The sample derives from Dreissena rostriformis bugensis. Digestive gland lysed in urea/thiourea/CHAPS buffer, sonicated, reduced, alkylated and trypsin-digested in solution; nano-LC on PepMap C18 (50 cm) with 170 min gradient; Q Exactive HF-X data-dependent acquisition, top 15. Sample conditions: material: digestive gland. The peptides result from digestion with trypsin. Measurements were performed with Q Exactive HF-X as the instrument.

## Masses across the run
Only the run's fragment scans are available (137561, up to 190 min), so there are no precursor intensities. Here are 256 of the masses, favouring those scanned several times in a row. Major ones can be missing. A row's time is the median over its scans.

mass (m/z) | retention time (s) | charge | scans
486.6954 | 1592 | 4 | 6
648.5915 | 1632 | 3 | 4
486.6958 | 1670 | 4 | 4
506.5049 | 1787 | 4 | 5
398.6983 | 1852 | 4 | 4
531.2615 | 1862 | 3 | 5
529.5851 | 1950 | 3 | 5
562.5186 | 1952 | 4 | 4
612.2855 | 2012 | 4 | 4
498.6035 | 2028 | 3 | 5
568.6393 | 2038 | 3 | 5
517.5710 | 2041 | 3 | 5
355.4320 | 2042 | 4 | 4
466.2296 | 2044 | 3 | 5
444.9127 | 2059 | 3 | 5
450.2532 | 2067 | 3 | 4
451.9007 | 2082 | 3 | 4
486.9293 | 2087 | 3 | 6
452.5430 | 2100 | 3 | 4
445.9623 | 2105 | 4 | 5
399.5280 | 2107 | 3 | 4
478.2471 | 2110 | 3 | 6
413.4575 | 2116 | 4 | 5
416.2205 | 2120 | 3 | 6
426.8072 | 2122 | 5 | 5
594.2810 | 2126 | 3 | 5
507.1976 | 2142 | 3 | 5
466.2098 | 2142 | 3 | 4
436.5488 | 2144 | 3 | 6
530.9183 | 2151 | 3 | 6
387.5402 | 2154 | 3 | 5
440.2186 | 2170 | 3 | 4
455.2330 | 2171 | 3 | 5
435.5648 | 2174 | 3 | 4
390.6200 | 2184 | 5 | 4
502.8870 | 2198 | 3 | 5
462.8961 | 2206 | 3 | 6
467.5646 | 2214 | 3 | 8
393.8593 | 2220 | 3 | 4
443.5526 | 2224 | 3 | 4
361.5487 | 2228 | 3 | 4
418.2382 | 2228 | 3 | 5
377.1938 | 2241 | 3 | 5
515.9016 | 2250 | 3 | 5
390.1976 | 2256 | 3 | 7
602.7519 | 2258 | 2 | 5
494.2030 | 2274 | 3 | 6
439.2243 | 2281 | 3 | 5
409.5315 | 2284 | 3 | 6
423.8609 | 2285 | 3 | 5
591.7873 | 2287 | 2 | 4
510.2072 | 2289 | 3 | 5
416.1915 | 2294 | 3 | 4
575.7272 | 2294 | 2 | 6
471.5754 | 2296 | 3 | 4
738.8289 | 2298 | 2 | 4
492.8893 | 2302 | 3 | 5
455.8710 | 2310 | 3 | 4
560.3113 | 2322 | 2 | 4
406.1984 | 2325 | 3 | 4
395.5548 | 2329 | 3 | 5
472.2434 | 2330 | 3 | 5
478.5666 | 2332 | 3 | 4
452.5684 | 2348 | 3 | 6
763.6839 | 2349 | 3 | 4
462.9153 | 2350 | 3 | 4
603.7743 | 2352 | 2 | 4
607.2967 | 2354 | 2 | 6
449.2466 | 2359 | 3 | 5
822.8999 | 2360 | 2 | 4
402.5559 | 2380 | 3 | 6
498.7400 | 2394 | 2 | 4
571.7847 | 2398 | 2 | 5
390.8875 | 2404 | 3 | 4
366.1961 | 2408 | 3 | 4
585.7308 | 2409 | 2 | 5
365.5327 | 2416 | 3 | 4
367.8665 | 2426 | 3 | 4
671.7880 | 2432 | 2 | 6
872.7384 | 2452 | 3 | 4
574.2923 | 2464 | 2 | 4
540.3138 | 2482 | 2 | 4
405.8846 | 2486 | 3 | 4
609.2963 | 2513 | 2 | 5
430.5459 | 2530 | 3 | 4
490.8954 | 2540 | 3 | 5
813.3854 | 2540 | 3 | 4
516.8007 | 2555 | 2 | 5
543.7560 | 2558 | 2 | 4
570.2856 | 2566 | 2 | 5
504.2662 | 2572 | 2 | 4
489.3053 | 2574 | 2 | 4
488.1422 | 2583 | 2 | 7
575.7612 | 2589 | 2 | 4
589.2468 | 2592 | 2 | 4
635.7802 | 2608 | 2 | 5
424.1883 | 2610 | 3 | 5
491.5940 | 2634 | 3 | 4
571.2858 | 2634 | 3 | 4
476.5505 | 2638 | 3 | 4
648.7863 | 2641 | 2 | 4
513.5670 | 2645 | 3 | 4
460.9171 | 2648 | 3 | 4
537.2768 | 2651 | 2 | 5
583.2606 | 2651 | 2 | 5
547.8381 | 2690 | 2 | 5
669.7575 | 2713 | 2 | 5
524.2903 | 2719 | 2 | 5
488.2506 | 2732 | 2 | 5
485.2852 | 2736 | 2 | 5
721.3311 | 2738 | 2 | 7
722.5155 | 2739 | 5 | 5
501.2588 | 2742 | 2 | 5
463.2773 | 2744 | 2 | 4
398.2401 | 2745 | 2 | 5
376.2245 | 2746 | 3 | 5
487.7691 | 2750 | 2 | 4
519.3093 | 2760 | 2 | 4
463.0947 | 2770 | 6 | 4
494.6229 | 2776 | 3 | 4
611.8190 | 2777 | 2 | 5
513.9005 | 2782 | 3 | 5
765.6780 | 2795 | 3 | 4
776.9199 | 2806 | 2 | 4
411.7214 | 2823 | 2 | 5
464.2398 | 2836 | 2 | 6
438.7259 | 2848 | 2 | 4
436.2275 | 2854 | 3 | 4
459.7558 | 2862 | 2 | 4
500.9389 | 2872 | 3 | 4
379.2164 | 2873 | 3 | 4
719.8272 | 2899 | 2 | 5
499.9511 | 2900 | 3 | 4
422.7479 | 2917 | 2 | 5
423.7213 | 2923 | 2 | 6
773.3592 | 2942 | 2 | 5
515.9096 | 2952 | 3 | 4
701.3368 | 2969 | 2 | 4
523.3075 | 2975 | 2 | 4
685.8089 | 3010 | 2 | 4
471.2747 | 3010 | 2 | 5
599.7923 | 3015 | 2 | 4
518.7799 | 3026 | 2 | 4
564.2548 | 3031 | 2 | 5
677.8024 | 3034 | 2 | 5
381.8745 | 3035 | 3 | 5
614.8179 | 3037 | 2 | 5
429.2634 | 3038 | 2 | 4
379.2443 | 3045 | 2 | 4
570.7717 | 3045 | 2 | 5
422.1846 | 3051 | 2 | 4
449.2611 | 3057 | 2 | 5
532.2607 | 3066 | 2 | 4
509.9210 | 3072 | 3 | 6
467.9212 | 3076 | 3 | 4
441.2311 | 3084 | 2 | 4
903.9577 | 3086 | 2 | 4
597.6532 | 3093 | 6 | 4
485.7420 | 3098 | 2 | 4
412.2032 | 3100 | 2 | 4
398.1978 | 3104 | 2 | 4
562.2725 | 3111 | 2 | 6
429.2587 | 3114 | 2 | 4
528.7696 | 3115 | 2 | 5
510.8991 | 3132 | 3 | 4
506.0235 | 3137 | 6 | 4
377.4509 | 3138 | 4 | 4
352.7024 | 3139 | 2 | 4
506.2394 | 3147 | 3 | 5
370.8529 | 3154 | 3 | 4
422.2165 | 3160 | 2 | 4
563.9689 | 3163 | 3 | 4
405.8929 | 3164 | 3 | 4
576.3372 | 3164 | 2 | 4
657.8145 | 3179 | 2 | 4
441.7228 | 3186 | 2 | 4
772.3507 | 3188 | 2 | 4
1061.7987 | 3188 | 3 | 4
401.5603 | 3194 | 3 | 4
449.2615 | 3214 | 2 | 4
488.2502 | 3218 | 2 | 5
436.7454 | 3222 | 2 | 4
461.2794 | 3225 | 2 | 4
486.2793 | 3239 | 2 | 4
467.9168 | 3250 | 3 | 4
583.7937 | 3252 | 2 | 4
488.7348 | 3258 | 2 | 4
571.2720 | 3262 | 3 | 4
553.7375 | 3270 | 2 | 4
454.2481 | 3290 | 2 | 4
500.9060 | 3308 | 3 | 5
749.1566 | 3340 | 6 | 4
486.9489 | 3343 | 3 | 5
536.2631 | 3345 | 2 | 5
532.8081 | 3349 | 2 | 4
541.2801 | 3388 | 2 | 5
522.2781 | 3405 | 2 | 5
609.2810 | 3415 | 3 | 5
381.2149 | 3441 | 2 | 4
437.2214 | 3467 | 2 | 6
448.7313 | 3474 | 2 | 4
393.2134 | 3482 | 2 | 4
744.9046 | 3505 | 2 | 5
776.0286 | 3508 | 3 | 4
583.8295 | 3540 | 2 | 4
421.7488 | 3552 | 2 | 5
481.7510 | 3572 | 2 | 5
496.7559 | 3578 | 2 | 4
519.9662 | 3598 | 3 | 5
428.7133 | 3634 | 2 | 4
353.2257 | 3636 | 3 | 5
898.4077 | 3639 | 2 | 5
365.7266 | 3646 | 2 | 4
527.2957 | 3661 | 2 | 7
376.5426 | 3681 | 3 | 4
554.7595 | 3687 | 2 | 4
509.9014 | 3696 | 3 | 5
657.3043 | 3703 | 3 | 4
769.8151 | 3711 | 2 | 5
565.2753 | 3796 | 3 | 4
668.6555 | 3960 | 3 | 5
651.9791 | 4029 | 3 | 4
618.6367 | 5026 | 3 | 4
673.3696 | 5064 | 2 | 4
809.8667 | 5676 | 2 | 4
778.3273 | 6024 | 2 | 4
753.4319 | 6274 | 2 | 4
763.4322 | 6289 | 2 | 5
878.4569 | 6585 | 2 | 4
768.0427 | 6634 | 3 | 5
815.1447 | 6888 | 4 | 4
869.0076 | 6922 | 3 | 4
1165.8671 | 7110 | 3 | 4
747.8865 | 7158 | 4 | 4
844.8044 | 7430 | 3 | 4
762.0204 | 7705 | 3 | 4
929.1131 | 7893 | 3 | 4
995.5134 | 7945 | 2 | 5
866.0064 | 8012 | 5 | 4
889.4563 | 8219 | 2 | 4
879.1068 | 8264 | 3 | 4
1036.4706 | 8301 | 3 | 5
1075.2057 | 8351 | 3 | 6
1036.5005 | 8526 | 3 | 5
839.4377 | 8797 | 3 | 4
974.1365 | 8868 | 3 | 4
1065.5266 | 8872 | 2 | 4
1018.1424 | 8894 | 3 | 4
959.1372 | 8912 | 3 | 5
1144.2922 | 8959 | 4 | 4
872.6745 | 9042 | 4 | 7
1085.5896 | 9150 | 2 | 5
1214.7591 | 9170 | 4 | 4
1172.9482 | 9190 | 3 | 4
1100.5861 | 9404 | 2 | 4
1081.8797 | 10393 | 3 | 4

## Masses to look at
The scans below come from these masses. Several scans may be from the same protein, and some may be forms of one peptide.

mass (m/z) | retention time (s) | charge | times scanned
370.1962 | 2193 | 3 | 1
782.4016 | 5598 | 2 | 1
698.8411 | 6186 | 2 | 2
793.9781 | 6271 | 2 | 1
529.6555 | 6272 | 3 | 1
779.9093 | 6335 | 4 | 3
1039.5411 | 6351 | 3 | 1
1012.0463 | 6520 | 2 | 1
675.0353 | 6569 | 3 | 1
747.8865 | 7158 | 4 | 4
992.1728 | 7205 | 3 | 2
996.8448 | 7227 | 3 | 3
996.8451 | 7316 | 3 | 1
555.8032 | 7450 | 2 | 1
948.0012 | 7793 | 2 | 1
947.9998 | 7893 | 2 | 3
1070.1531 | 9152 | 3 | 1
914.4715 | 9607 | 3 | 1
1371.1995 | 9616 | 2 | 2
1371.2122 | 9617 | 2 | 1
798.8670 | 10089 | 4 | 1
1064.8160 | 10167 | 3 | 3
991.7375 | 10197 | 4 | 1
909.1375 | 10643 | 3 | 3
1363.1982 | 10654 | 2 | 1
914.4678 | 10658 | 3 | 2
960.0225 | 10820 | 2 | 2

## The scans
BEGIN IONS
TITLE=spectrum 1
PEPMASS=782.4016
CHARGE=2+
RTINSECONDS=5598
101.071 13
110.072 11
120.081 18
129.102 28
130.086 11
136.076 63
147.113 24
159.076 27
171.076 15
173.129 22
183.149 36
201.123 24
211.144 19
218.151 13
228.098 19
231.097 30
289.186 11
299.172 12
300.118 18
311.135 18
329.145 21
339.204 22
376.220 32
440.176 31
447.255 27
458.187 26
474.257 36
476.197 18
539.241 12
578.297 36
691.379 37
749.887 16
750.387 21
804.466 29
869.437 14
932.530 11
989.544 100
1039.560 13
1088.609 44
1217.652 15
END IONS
Peak labels:
989.544	y10
1088.609	y11
691.379	y7
578.297	y6
231.097	int(TE)
804.466	y8
129.102	y1-18
159.076	b2
458.187	b5-18
147.113	y1
201.123	y2-17
329.145	b4-18
228.098	b3-18
476.197	b5
1217.652	y12
218.151	y2
101.071	immonium Q
299.172	int(GQI)
932.530	y9
130.086	y1-17
289.186	y3
Matches:
  TGSTEVGQIIM(ox)AAAAK [high, 99%]
Protein: Aldehyde dehydrogenase (DPMN_143499, A0A9D4GH85, Dreissena polymorpha)

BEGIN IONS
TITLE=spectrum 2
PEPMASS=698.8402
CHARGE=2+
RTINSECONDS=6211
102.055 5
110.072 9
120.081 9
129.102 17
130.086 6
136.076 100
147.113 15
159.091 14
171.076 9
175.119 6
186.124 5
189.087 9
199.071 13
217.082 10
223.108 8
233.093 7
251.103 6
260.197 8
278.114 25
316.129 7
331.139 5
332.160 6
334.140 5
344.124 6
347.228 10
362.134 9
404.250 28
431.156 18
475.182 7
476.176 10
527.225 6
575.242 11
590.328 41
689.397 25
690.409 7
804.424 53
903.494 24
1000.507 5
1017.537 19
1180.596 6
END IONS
Peak labels:
136.076	immonium Y
804.424	y7
590.328	y5
404.250	y4
278.114	int(YN)
689.397	y6
903.494	y8
1017.537	y9
129.102	y1-18
147.113	y1
159.091	immonium W
199.071	b2-18
575.242	b5-18
347.228	y3
217.082	b2
476.176	b4-18
362.134	b3-18
189.087	a2
223.108	int(SY-28)
260.197	y2
233.093	int(SY-18)
130.086	y1-17
251.103	int(SY)
1180.596	y10
331.139	int(WGS)
102.055	a1
1000.507	y9-17
Matches:
  ESYNVDVWGSIK [high, 99%]
Protein: Aldehyde dehydrogenase (DPMN_143499, A0A9D4GH85, Dreissena polymorpha)

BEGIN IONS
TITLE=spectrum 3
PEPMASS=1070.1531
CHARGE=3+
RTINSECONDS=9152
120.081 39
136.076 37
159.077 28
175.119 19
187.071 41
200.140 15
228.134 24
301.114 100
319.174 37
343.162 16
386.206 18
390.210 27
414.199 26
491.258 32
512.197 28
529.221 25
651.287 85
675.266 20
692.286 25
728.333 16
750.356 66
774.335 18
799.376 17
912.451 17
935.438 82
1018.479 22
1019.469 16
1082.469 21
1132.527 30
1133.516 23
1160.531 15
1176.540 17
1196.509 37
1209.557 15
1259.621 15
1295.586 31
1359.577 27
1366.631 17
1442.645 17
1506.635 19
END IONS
Peak labels:
301.114	b3
651.287	y6
935.438	y9
750.356	y7
187.071	b2
120.081	immonium F
1196.509	y11
319.174	y3
136.076	immonium Y
491.258	y5
1295.586	y12-64
159.077	a2
512.197	b5-17
1359.577	y12
390.210	y4
414.199	b4
529.221	b5
692.286	b6
228.134	int(NL)
1018.479	y10-64
1082.469	y10
675.266	b6-17
1506.635	y13
175.119	y1
386.206	a4
774.335	b7-17
1442.645	y13-64
343.162	int(NLD)
1019.469	b9
1209.557	y21^2+
200.140	int(NL-28)
Matches:
  DANLDYVVEYAHQALFYNM(ox)GQVC(cam)TAGSR [high, 99%]
Protein: Aldehyde dehydrogenase (DPMN_143499, A0A9D4GH85, Dreissena polymorpha)

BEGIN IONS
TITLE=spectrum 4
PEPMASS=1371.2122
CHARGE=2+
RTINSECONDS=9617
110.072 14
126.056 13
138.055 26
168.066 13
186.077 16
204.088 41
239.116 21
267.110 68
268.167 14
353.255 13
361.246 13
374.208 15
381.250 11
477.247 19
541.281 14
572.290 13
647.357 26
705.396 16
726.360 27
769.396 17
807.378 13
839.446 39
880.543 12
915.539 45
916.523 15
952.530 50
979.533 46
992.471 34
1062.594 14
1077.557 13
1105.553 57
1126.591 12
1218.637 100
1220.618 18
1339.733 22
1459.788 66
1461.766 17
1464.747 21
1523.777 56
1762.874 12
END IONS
Peak labels: nothing assigned
Matches: unassigned

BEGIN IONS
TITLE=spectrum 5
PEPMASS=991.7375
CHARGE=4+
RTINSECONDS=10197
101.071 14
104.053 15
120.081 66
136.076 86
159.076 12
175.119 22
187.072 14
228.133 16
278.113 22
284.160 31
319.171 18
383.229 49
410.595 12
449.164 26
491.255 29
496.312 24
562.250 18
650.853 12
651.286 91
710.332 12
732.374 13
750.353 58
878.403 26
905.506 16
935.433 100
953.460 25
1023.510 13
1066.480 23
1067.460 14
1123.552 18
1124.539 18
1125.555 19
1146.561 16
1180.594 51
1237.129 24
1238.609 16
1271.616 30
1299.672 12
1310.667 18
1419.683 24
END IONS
Peak labels:
935.433	y9
651.286	y6
136.076	immonium Y
120.081	immonium F
750.353	y7
1180.594	b21^2+
383.229	b4
284.160	b3
491.255	y5
878.403	y8
1237.129	b22^2+
496.312	b5
1066.480	y10
175.119	y1
278.113	int(YN)
1310.667	b23^2+
319.171	y3
228.133	int(NL)
104.053	immonium M
101.071	immonium Q
187.072	int(DA)
1299.672	b12
159.076	int(DA-28)
Matches:
  SPVVIFKDANLDYVVEYAHQALFYNMGQVC(cam)TAGSR as its M+1 isotope [fairly high, 85%]
  another sequence or form [very low, 15%]
Protein: Aldehyde dehydrogenase (DPMN_143499, A0A9D4GH85, Dreissena polymorpha)

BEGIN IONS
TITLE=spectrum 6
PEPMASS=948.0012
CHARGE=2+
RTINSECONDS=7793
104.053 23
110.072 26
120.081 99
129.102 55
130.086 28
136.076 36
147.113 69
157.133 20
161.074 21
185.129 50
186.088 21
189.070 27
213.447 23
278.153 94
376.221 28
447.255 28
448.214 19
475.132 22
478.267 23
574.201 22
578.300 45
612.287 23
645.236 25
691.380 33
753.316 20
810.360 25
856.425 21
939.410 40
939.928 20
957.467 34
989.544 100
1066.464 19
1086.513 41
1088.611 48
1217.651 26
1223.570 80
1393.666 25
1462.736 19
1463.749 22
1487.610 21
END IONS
Compared with scan 1, this peptide measures about 331.20 Da heavier. The peaks in common include scan 1's y1, y6, y7, y10, y11 and y12.
Peak labels:
989.544	y10
120.081	immonium F
147.113	y1
129.102	y1-18
185.129	b2
1088.611	y11
578.300	y6
691.380	y7
130.086	y1-17
1217.651	y12
104.053	immonium M
157.133	a2
Matches:
  IAFTGSTEVGQIIM(ox)AAAAK [fairly high, 90%]
Protein: Aldehyde dehydrogenase (DPMN_143499, A0A9D4GH85, Dreissena polymorpha)

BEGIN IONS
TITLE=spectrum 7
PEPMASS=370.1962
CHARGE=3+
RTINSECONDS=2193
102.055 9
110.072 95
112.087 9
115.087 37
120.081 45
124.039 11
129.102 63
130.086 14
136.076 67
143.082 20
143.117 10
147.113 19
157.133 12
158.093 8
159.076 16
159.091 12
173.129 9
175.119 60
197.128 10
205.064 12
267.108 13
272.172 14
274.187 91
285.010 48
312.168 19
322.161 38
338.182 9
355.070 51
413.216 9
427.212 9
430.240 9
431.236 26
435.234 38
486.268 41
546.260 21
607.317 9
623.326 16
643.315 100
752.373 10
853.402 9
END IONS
Peak labels:
110.072	immonium H
274.187	y2
175.119	y1
486.268	y4
115.087	a2
143.082	b2
312.168	y5^2+
752.373	y6
112.087	immonium R-17
427.212	y7^2+
102.055	immonium E
158.093	y1-17
Matches:
  AALTEHPDVR [high, 99%]
Protein: Aldehyde dehydrogenase (DPMN_143499, A0A9D4GH85, Dreissena polymorpha)

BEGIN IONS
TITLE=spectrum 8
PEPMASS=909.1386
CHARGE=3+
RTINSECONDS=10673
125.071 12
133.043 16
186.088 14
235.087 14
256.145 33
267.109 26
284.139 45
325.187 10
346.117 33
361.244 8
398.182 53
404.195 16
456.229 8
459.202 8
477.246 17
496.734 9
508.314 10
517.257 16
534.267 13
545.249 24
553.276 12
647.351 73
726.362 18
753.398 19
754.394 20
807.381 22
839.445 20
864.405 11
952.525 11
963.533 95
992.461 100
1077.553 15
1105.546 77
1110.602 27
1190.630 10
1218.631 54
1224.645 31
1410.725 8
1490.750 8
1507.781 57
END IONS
Peak labels:
992.461	b9
963.533	y8
1105.546	b10
647.351	b6
1507.781	y12
1218.631	b11
398.182	int(PWN)
284.139	int(PW)
256.145	int(PW-28)
346.117	int(C(cam)GQ)
1224.645	y10
1110.602	y9
545.249	int(PWNF)
807.381	b7
754.394	y12^2+
753.398	y6
477.246	b4
404.195	b7^2+
133.043	immonium C(cam)
1077.553	a10
186.088	int(GQ)
534.267	b5
553.276	b10^2+
864.405	b8
508.314	y4
325.187	int(PIN)
1190.630	a11
496.734	b9^2+
1490.750	y12-17
361.244	y3
456.229	int(PINM)
1410.725	y11
459.202	int(IC(cam)GQ)
Matches:
  HE(me)PVGIC(cam)GQIIPWNFPINMFTLK [very low, 30%]
  another sequence or form [medium, 70%]
Protein: Aldehyde dehydrogenase (DPMN_143499, A0A9D4GH85, Dreissena polymorpha), if the peptide is right

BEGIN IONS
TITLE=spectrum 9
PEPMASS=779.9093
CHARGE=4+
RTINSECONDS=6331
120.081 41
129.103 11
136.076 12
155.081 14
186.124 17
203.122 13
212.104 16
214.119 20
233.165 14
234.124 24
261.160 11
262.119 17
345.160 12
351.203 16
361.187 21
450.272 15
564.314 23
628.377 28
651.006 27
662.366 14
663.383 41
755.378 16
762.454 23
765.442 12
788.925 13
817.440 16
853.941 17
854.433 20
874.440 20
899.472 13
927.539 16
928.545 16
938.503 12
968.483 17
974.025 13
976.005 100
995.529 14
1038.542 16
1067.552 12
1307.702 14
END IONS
Peak labels: nothing assigned
Matches: no peptide assigned

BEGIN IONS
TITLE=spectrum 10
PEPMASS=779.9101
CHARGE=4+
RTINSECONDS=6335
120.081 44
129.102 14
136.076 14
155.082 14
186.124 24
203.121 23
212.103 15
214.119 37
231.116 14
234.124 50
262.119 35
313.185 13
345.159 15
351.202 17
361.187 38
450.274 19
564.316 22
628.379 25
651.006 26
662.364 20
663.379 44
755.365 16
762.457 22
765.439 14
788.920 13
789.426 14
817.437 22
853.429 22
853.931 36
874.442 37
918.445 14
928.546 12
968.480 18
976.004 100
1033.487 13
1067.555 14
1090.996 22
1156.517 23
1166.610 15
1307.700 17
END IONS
Peak labels: nothing assigned
Matches: unknown

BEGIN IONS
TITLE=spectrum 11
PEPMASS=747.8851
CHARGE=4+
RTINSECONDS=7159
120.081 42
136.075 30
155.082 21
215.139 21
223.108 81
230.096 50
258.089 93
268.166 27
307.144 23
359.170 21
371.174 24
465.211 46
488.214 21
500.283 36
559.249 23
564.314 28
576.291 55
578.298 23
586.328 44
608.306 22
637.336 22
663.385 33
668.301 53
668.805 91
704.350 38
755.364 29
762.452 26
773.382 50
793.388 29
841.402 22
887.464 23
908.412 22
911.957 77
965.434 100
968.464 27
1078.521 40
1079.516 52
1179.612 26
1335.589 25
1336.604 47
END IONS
Peak labels: nothing assigned
Matches: none found

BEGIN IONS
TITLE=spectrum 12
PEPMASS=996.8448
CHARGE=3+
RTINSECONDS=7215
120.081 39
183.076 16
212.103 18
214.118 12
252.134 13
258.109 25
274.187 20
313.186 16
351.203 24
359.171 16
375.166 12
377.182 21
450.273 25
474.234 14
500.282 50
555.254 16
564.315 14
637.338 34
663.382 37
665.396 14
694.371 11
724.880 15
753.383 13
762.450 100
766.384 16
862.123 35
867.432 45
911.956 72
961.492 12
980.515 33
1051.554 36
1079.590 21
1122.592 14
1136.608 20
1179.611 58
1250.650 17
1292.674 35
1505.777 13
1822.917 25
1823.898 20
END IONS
Peak labels: nothing assigned
Matches: unidentified

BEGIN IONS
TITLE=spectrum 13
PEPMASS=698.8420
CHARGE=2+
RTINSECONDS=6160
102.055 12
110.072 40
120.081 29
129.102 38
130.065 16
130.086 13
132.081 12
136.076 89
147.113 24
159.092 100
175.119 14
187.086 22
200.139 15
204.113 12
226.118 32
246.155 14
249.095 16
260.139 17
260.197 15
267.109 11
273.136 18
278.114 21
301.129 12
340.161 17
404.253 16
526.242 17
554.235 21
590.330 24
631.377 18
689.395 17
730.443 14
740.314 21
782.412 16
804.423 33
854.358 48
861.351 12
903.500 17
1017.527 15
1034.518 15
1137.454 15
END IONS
Same precursor as scan 2. Shared peaks include that scan's y1, y2, y4, y5, y6, y7, y8 and y9.
Peak labels:
159.092	immonium W
136.076	immonium Y
129.102	y1-18
804.423	y7
590.330	y5
147.113	y1
278.114	int(YN)
903.500	y8
689.395	y6
404.253	y4
260.197	y2
1017.527	y9
130.086	y1-17
102.055	a1
Matches:
  ESYNVDVWGSIK [high, 99%]
Protein: Aldehyde dehydrogenase (DPMN_143499, A0A9D4GH85, Dreissena polymorpha)

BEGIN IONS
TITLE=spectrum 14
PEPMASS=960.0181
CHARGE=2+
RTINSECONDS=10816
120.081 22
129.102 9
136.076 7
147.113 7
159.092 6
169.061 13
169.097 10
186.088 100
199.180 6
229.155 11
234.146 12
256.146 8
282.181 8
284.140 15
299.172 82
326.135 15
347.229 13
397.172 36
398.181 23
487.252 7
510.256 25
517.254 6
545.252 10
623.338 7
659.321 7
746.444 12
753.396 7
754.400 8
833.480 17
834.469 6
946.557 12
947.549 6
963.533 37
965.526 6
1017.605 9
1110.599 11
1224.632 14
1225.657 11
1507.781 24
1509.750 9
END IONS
Peak labels:
186.088	b2
299.172	b3
963.533	y8
1507.781	y12
398.181	int(PWN)
120.081	immonium F
284.140	int(PW)
1224.632	y10
169.061	b2-17
1110.599	y9
545.252	int(PWNF)
129.102	y1-18
256.146	int(PW-28)
754.400	y12^2+
147.113	y1
753.396	y6
159.092	immonium W
Matches:
  GQIIPWNFPINMFTLK [high, 99%]
Protein: Aldehyde dehydrogenase (DPMN_143499, A0A9D4GH85, Dreissena polymorpha)

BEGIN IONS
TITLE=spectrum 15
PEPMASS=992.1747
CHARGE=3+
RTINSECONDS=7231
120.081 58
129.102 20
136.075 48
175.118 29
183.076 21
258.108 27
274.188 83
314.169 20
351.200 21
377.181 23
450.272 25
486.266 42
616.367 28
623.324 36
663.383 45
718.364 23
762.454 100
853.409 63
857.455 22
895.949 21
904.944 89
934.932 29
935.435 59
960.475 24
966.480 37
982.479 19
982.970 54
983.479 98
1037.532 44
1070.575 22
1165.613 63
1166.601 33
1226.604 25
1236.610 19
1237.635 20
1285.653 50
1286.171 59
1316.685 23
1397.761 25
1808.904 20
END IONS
Compared with scan 7, the neutral mass is about 1865.94 Da heavier. Shared peaks include scan 7's y1, y2 and y4.
Peak labels:
904.944	y18^2+
274.188	y2
853.409	y7
1165.613	y11
120.081	immonium F
1285.653	y26^2+
136.075	immonium Y
1037.532	y9
486.266	y4
623.324	y5
1166.601	b12
175.118	y1
258.108	b3
450.272	int(PPGVV)
351.200	int(PPGV)
183.076	b2-18
895.949	y18-18^2+
1808.904	y18
1236.610	y12
Matches:
  EAGFPPGVVNVVPGYGPTAGAALTEHPDVR [fairly high, 90%]
Protein: Aldehyde dehydrogenase (DPMN_143499, A0A9D4GH85, Dreissena polymorpha)

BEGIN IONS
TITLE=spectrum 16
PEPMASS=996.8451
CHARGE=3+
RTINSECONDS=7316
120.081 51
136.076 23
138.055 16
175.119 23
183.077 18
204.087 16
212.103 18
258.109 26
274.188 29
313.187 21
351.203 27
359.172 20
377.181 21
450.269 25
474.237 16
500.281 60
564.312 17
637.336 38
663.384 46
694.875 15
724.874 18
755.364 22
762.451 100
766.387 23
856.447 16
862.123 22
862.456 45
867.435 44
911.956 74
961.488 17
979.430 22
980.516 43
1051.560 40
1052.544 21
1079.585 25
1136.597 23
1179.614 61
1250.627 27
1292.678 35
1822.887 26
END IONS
Peak labels: nothing assigned
Matches: not identified

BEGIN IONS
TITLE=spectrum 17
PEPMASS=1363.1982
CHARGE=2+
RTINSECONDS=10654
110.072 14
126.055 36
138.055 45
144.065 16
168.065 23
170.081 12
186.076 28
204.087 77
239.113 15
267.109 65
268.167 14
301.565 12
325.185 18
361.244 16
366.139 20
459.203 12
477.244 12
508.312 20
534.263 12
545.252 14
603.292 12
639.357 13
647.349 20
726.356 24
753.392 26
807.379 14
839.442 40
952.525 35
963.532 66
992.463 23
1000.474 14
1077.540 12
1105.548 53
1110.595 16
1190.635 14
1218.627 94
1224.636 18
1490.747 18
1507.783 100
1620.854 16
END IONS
Peak labels: nothing assigned
Matches: none found

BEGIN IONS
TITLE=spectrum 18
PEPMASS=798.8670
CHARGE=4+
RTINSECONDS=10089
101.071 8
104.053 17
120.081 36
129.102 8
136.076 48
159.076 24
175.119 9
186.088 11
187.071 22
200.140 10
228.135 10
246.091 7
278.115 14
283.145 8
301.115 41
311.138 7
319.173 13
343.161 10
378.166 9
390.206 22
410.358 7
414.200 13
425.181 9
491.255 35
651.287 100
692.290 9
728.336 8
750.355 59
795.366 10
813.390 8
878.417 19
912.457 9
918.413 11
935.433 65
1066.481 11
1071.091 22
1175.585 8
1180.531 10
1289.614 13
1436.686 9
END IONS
Compared with scan 3, the neutral mass is about 16.00 Da lighter. Recurring here: scan 3's b6, y1, y3, y4, y5, y6, y7 and y9. Moved by the same mass: scan 3's y10 to 1066.481, y11 to 1180.531.
Peak labels:
651.287	y6
935.433	y9
750.355	y7
136.076	immonium Y
301.115	b3
120.081	immonium F
491.255	y5
159.076	a2
187.071	b2
390.206	y4
878.417	y8
104.053	immonium M
278.115	int(YN)
414.200	b4
319.173	y3
186.088	int(AN)
918.413	y9-17
1066.481	y10
200.140	int(NL-28)
228.135	int(NL)
795.366	b14^2+
1180.531	y11
343.161	int(NLD)
175.119	y1
425.181	int(FYN)
692.290	b6
378.166	int(DYV)
101.071	immonium Q
283.145	int(FY-28)
311.138	int(FY)
246.091	int(NM)
Matches:
  DANLDYVVEYAHQALFYNMGQVC(cam)TAGSR [high, 99%]
Protein: Aldehyde dehydrogenase (DPMN_143499, A0A9D4GH85, Dreissena polymorpha)

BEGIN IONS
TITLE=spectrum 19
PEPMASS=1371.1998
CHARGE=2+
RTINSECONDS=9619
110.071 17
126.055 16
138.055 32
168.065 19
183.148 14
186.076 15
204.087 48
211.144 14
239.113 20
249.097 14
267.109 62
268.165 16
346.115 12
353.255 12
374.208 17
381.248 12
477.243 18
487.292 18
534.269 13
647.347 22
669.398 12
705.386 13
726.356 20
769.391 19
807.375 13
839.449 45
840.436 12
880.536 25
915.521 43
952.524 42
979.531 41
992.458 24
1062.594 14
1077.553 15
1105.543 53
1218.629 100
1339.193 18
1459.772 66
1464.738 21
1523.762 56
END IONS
Peak labels: nothing assigned
Matches: none found

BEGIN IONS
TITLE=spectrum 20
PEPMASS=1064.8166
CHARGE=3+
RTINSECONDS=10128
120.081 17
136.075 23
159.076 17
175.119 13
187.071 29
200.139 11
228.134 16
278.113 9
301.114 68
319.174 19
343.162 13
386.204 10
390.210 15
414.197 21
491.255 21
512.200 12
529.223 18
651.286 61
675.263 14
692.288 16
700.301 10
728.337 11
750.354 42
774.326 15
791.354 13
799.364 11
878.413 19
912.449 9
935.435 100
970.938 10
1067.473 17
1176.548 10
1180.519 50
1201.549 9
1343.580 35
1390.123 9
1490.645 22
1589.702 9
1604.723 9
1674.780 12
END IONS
The same neutral mass as scan 18, at another charge. The peaks in common include scan 18's y3, y4, y5, y6, y7, y8, y9 and y11.
Peak labels:
935.435	y9
301.114	b3
651.286	y6
1180.519	y11
750.354	y7
1343.580	y12
187.071	b2
136.075	immonium Y
1490.645	y13
414.197	b4
491.255	y5
878.413	y8
319.174	y3
529.223	b5
120.081	immonium F
159.076	a2
692.288	b6
228.134	int(NL)
774.326	b7-17
390.210	y4
675.263	b6-17
791.354	b7
175.119	y1
343.162	int(NLD)
512.200	b5-17
1674.780	y15
200.139	int(NL-28)
386.204	a4
1390.123	y24^2+
278.113	int(YN)
1201.549	y21^2+
1589.702	b14
Matches:
  DANLDYVVEYAHQALFYNMGQVC(cam)TAGSR [high, 99%]
Protein: Aldehyde dehydrogenase (DPMN_143499, A0A9D4GH85, Dreissena polymorpha)

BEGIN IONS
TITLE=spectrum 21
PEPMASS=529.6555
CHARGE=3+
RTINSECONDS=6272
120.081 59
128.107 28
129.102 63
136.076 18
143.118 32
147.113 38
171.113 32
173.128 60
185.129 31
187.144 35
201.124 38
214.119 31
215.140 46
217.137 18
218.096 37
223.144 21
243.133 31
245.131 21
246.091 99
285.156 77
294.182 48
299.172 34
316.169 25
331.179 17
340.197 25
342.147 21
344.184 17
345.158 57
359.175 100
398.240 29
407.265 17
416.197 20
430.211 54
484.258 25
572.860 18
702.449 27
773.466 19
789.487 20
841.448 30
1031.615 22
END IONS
Peak labels:
129.102	y1-18
173.128	a2
120.081	immonium F
294.182	y2
201.124	b2
147.113	y1
702.449	y6
1031.615	y10
789.487	y7
572.860	y11^2+
407.265	y3
344.184	int(TLE)
Matches:
  VTLELGGKSPVVIFK [high, 99%]
Protein: Aldehyde dehydrogenase (DPMN_143499, A0A9D4GH85, Dreissena polymorpha)

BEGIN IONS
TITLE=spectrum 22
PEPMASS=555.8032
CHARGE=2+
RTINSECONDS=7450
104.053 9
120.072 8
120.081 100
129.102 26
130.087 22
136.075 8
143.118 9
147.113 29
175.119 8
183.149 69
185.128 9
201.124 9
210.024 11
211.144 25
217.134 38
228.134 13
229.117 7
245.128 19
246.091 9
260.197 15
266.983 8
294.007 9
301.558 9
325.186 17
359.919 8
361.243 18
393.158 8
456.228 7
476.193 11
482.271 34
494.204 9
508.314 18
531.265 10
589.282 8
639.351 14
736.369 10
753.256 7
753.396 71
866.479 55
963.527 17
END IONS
Compared with scan 14, the neutral mass is about 808.43 Da lighter. Shared peaks include scan 14's y1, y6 and y8.
Peak labels:
120.081	immonium F
753.396	y6
183.149	int(PI-28)
866.479	y7
217.134	a2
482.271	y8^2+
147.113	y1
129.102	y1-18
211.144	int(PI)
130.087	y1-17
245.128	b2
361.243	y3
508.314	y4
325.186	int(PIN)
963.527	y8
260.197	y2
639.351	y5
228.134	int(IN)
736.369	y6-17
104.053	immonium M
494.204	int(NMFT)
246.091	int(NM)
393.158	int(NMF)
456.228	int(PINM)
Matches:
  FPINMFTLK [high, 99%]
Protein: Aldehyde dehydrogenase (DPMN_143499, A0A9D4GH85, Dreissena polymorpha)

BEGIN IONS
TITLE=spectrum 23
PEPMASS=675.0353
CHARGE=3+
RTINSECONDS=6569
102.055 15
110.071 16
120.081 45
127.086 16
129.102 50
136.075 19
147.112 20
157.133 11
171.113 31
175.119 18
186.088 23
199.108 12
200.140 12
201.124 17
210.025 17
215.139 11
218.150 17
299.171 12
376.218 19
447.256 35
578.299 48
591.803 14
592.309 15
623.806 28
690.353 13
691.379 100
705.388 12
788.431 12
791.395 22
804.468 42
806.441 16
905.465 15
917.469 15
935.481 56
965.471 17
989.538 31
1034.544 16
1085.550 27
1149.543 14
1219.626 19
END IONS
Against scan 6, the neutral mass is about 128.10 Da heavier. Shared peaks include scan 6's y1, y6, y7 and y10.
Peak labels:
691.379	y7
935.481	b9
129.102	y1-18
578.299	y6
120.081	immonium F
804.468	y8
989.538	y10
186.088	int(GQ)
147.112	y1
1219.626	b12
218.150	y2
201.124	y2-17
1034.544	b10
806.441	b8
102.055	immonium E
917.469	b9-18
788.431	b8-18
299.171	int(GQI)
705.388	b7
200.140	y2-18
Matches:
  KIAFTGSTEVGQIIM(ox)AAAAK [fairly high, 90%]
Protein: Aldehyde dehydrogenase (DPMN_143499, A0A9D4GH85, Dreissena polymorpha)

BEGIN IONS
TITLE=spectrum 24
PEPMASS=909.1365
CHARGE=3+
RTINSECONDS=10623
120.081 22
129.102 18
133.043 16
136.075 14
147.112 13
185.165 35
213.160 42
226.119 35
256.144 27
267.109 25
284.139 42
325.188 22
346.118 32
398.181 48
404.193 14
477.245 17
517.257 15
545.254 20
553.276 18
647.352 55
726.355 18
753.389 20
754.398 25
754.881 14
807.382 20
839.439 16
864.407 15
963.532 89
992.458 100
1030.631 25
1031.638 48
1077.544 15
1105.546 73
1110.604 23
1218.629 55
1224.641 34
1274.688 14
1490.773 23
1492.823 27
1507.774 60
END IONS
Peak labels:
992.458	b9
963.532	y8
1105.546	b10
1507.774	y12
647.352	b6
1218.629	b11
398.181	int(PWN)
284.139	int(PW)
1224.641	y10
346.118	int(C(cam)GQ)
256.144	int(PW-28)
754.398	y12^2+
1110.604	y9
325.188	int(PIN)
120.081	immonium F
545.254	int(PWNF)
753.389	y6
807.382	b7
129.102	y1-18
553.276	b10^2+
477.245	b4
133.043	immonium C(cam)
864.407	b8
1077.544	a10
404.193	b7^2+
147.112	y1
Matches:
  HE(me)PVGIC(cam)GQIIPWNFPINMFTLK [very low, 35%]
  another sequence or form [medium, 65%]
Protein: Aldehyde dehydrogenase (DPMN_143499, A0A9D4GH85, Dreissena polymorpha), if the peptide is right

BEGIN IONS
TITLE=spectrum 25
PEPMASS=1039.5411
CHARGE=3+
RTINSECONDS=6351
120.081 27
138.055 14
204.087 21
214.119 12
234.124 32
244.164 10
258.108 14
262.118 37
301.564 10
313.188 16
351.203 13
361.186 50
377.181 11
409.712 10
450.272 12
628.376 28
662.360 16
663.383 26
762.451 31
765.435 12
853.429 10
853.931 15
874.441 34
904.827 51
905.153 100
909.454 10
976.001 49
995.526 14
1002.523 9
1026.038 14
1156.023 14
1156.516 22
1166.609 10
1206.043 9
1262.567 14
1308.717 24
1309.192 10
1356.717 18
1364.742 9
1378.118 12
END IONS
Peak labels: nothing assigned
Matches: unknown

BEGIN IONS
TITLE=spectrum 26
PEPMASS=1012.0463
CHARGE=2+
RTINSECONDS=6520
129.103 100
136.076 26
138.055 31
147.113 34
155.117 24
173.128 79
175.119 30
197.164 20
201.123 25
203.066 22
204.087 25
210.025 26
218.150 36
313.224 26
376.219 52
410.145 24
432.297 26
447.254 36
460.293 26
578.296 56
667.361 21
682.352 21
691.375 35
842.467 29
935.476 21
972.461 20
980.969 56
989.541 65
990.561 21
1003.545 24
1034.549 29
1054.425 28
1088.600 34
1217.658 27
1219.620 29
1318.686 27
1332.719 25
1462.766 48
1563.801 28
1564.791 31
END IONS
The same neutral mass as scan 23, at another charge. The peaks in common include that scan's b9, b10, b12, y1, y2, y6, y7 and y10.
Peak labels:
129.103	y1-18
989.541	y10
578.296	y6
1462.766	y15
218.150	y2
691.375	y7
1088.600	y11
147.113	y1
1034.549	b10
1219.620	b12
1563.801	y16
1217.658	y12
1318.686	y13
313.224	b3
432.297	a4
460.293	b4
201.123	y2-17
1332.719	b13
1003.545	precursor-17^2+
935.476	b9
Matches:
  KIAFTGSTEVGQIIM(ox)AAAAK [high, 99%]
Protein: Aldehyde dehydrogenase (DPMN_143499, A0A9D4GH85, Dreissena polymorpha)

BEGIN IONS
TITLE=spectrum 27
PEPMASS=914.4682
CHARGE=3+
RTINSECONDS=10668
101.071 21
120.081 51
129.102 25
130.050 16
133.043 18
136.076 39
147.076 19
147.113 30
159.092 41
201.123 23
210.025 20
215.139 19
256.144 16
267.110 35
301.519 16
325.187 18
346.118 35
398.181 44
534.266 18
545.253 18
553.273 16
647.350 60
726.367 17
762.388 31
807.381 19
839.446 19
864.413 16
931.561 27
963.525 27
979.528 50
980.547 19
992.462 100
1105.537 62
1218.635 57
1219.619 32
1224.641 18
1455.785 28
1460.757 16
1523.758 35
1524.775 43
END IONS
Peak labels: nothing assigned
Matches: no confident match

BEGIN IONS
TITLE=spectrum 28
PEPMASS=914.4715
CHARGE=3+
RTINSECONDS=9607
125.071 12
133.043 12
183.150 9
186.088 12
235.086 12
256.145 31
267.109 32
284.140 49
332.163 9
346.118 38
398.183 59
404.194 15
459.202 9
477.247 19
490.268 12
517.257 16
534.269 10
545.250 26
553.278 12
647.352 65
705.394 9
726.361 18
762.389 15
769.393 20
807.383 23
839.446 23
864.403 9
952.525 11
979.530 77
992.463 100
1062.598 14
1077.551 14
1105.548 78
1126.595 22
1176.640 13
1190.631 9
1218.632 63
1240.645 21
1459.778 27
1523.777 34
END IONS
Peak labels:
992.463	b9
1105.548	b10
979.530	y8
647.352	b6
1218.632	b11
398.183	int(PWN)
284.140	int(PW)
346.118	int(C(cam)GQ)
1523.777	y12
256.145	int(PW-28)
1459.778	y12-64
545.250	int(PWNF)
807.383	b7
1126.595	y9
1240.645	y10
769.393	y6
477.247	b4
404.194	b7^2+
762.389	y12^2+
1062.598	y9-64
1077.551	a10
1176.640	y10-64
186.088	int(GQ)
553.278	b10^2+
133.043	immonium C(cam)
490.268	y8^2+
534.269	b5
1190.631	a11
459.202	int(IC(cam)GQ)
705.394	y6-64
864.403	b8
Matches:
  HE(me)PVGIC(cam)GQIIPWNFPINM(ox)FTLK [very low, 30%]
  another sequence or form [medium, 70%]
Protein: Aldehyde dehydrogenase (DPMN_143499, A0A9D4GH85, Dreissena polymorpha), if the peptide is right

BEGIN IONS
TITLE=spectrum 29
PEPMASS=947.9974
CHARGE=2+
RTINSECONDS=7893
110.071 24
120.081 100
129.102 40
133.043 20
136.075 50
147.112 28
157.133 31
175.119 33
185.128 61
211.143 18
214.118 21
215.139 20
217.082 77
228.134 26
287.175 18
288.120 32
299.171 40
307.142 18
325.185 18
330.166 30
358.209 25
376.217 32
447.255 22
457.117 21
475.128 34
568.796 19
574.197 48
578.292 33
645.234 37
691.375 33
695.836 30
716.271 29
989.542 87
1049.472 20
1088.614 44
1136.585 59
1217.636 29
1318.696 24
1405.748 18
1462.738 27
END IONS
Same precursor as scan 6, but 2 min later. Shared peaks include that scan's b2, y1, y6, y7, y10, y11 and y12.
Peak labels:
120.081	immonium F
989.542	y10
185.128	b2
1088.614	y11
299.171	int(GQI)
129.102	y1-18
578.292	y6
691.375	y7
157.133	a2
330.166	int(TEV)
1217.636	y12
147.112	y1
1462.738	y15
1318.696	y13
214.118	int(AAA)
1405.748	y14
Matches:
  IAFTGSTEVGQIIM(ox)AAAAK [high, 99%]
Protein: Aldehyde dehydrogenase (DPMN_143499, A0A9D4GH85, Dreissena polymorpha)

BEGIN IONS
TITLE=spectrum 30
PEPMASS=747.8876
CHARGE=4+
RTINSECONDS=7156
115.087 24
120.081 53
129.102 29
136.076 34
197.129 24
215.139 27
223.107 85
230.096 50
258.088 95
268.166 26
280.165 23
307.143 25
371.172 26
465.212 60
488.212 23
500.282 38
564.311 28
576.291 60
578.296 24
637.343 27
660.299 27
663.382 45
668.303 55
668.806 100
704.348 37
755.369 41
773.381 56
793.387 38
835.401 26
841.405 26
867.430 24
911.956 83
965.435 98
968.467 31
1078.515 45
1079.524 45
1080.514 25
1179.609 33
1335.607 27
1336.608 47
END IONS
Peak labels: nothing assigned
Matches: no confident match

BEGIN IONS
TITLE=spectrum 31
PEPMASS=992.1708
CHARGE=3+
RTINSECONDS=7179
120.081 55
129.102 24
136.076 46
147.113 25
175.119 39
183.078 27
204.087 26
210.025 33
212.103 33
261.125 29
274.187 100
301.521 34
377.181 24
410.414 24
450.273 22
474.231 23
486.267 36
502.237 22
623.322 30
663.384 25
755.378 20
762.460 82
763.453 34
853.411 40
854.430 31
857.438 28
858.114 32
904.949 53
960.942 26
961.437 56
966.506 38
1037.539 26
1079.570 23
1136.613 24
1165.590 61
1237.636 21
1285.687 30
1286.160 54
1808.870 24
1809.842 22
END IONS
Same precursor as scan 15. Recurring here: scan 15's y2, y4, y5, y7, y9, y11, y18 and y18^2+.
Peak labels:
274.187	y2
1165.590	y11
120.081	immonium F
904.949	y18^2+
136.076	immonium Y
853.411	y7
175.119	y1
966.506	y8
486.267	y4
854.430	b9
1285.687	y26^2+
623.322	y5
183.078	b2-18
1037.539	y9
1808.870	y18
502.237	b5
450.273	int(PPGVV)
755.378	b8
Matches:
  EAGFPPGVVNVVPGYGPTAGAALTEHPDVR [fairly high, 90%]
Protein: Aldehyde dehydrogenase (DPMN_143499, A0A9D4GH85, Dreissena polymorpha)

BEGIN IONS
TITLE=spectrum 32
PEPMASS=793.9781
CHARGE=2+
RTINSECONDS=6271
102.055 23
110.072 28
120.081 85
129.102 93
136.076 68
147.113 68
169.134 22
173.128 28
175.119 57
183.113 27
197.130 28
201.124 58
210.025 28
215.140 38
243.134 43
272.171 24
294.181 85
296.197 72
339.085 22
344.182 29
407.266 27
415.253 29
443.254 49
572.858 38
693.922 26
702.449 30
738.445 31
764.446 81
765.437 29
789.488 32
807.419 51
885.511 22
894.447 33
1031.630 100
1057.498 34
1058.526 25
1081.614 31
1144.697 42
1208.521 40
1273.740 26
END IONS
Same neutral mass as scan 21, at another charge and at about the same time. Recurring here: that scan's b2, y1, y2, y3, y6, y7, y10 and y11^2+.
Peak labels:
1031.630	y10
129.102	y1-18
294.181	y2
120.081	immonium F
296.197	b3-18
147.113	y1
201.124	b2
443.254	b4
243.134	int(LE)
1144.697	y11
572.858	y11^2+
215.140	int(TL)
789.488	y7
1081.614	b11
702.449	y6
344.182	int(TLE)
415.253	a4
197.130	int(PV)
173.128	a2
407.266	y3
183.113	b2-18
693.922	y13^2+
1273.740	y12
102.055	immonium E
885.511	b9
169.134	int(PV-28)
Matches:
  VTLELGGKSPVVIFK [high, 99%]
Protein: Aldehyde dehydrogenase (DPMN_143499, A0A9D4GH85, Dreissena polymorpha)

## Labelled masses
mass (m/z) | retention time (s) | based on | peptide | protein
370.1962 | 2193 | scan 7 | AALTEHPDVR | Aldehyde dehydrogenase (A0A9D4GH85)
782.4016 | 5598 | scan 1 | TGSTEVGQIIM(ox)AAAAK | Aldehyde dehydrogenase (A0A9D4GH85)
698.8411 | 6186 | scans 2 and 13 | ESYNVDVWGSIK | Aldehyde dehydrogenase (A0A9D4GH85)
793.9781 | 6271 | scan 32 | VTLELGGKSPVVIFK | Aldehyde dehydrogenase (A0A9D4GH85)
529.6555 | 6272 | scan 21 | VTLELGGKSPVVIFK | Aldehyde dehydrogenase (A0A9D4GH85)
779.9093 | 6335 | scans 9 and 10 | no label | -
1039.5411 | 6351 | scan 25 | no label | -
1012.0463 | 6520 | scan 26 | KIAFTGSTEVGQIIM(ox)AAAAK | Aldehyde dehydrogenase (A0A9D4GH85)
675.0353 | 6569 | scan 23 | KIAFTGSTEVGQIIM(ox)AAAAK | Aldehyde dehydrogenase (A0A9D4GH85)
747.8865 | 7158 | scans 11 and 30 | no label | -
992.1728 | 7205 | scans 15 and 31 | EAGFPPGVVNVVPGYGPTAGAALTEHPDVR | Aldehyde dehydrogenase (A0A9D4GH85)
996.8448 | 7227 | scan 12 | no label | -
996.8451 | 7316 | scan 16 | no label | -
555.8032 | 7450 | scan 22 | FPINMFTLK | Aldehyde dehydrogenase (A0A9D4GH85)
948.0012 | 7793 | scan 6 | IAFTGSTEVGQIIM(ox)AAAAK | Aldehyde dehydrogenase (A0A9D4GH85)
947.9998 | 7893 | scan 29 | IAFTGSTEVGQIIM(ox)AAAAK | Aldehyde dehydrogenase (A0A9D4GH85)
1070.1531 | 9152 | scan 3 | DANLDYVVEYAHQALFYNM(ox)GQVC(cam)TAGSR | Aldehyde dehydrogenase (A0A9D4GH85)
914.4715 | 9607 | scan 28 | HE(me)PVGIC(cam)GQIIPWNFPINM(ox)FTLK (only a guess) | Aldehyde dehydrogenase (A0A9D4GH85), if the peptide is right
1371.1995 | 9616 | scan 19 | no label | -
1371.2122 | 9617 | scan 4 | no label | -
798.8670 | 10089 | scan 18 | DANLDYVVEYAHQALFYNMGQVC(cam)TAGSR | Aldehyde dehydrogenase (A0A9D4GH85)
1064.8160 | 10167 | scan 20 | DANLDYVVEYAHQALFYNMGQVC(cam)TAGSR | Aldehyde dehydrogenase (A0A9D4GH85)
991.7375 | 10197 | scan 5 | SPVVIFKDANLDYVVEYAHQALFYNMGQVC(cam)TAGSR as its M+1 isotope | Aldehyde dehydrogenase (A0A9D4GH85)
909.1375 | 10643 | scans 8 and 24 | HE(me)PVGIC(cam)GQIIPWNFPINMFTLK (only a guess) | Aldehyde dehydrogenase (A0A9D4GH85), if the peptide is right
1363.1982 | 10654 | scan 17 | no label | -
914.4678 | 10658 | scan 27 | no label | -
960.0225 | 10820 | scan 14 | GQIIPWNFPINMFTLK | Aldehyde dehydrogenase (A0A9D4GH85)

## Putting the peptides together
- Scans 1, 2, 3, 5, 6, 7, 13, 14, 15, 18, 20, 21, 22, 23, 26, 29, 31 and 32: 11 peptides of Aldehyde dehydrogenase (DPMN_143499, A0A9D4GH85, Dreissena polymorpha). These scans cover residues 112-123, 159-174, 206-255 and 261-303 of its 495 residues. Scans 8, 24 and 28 may belong here too.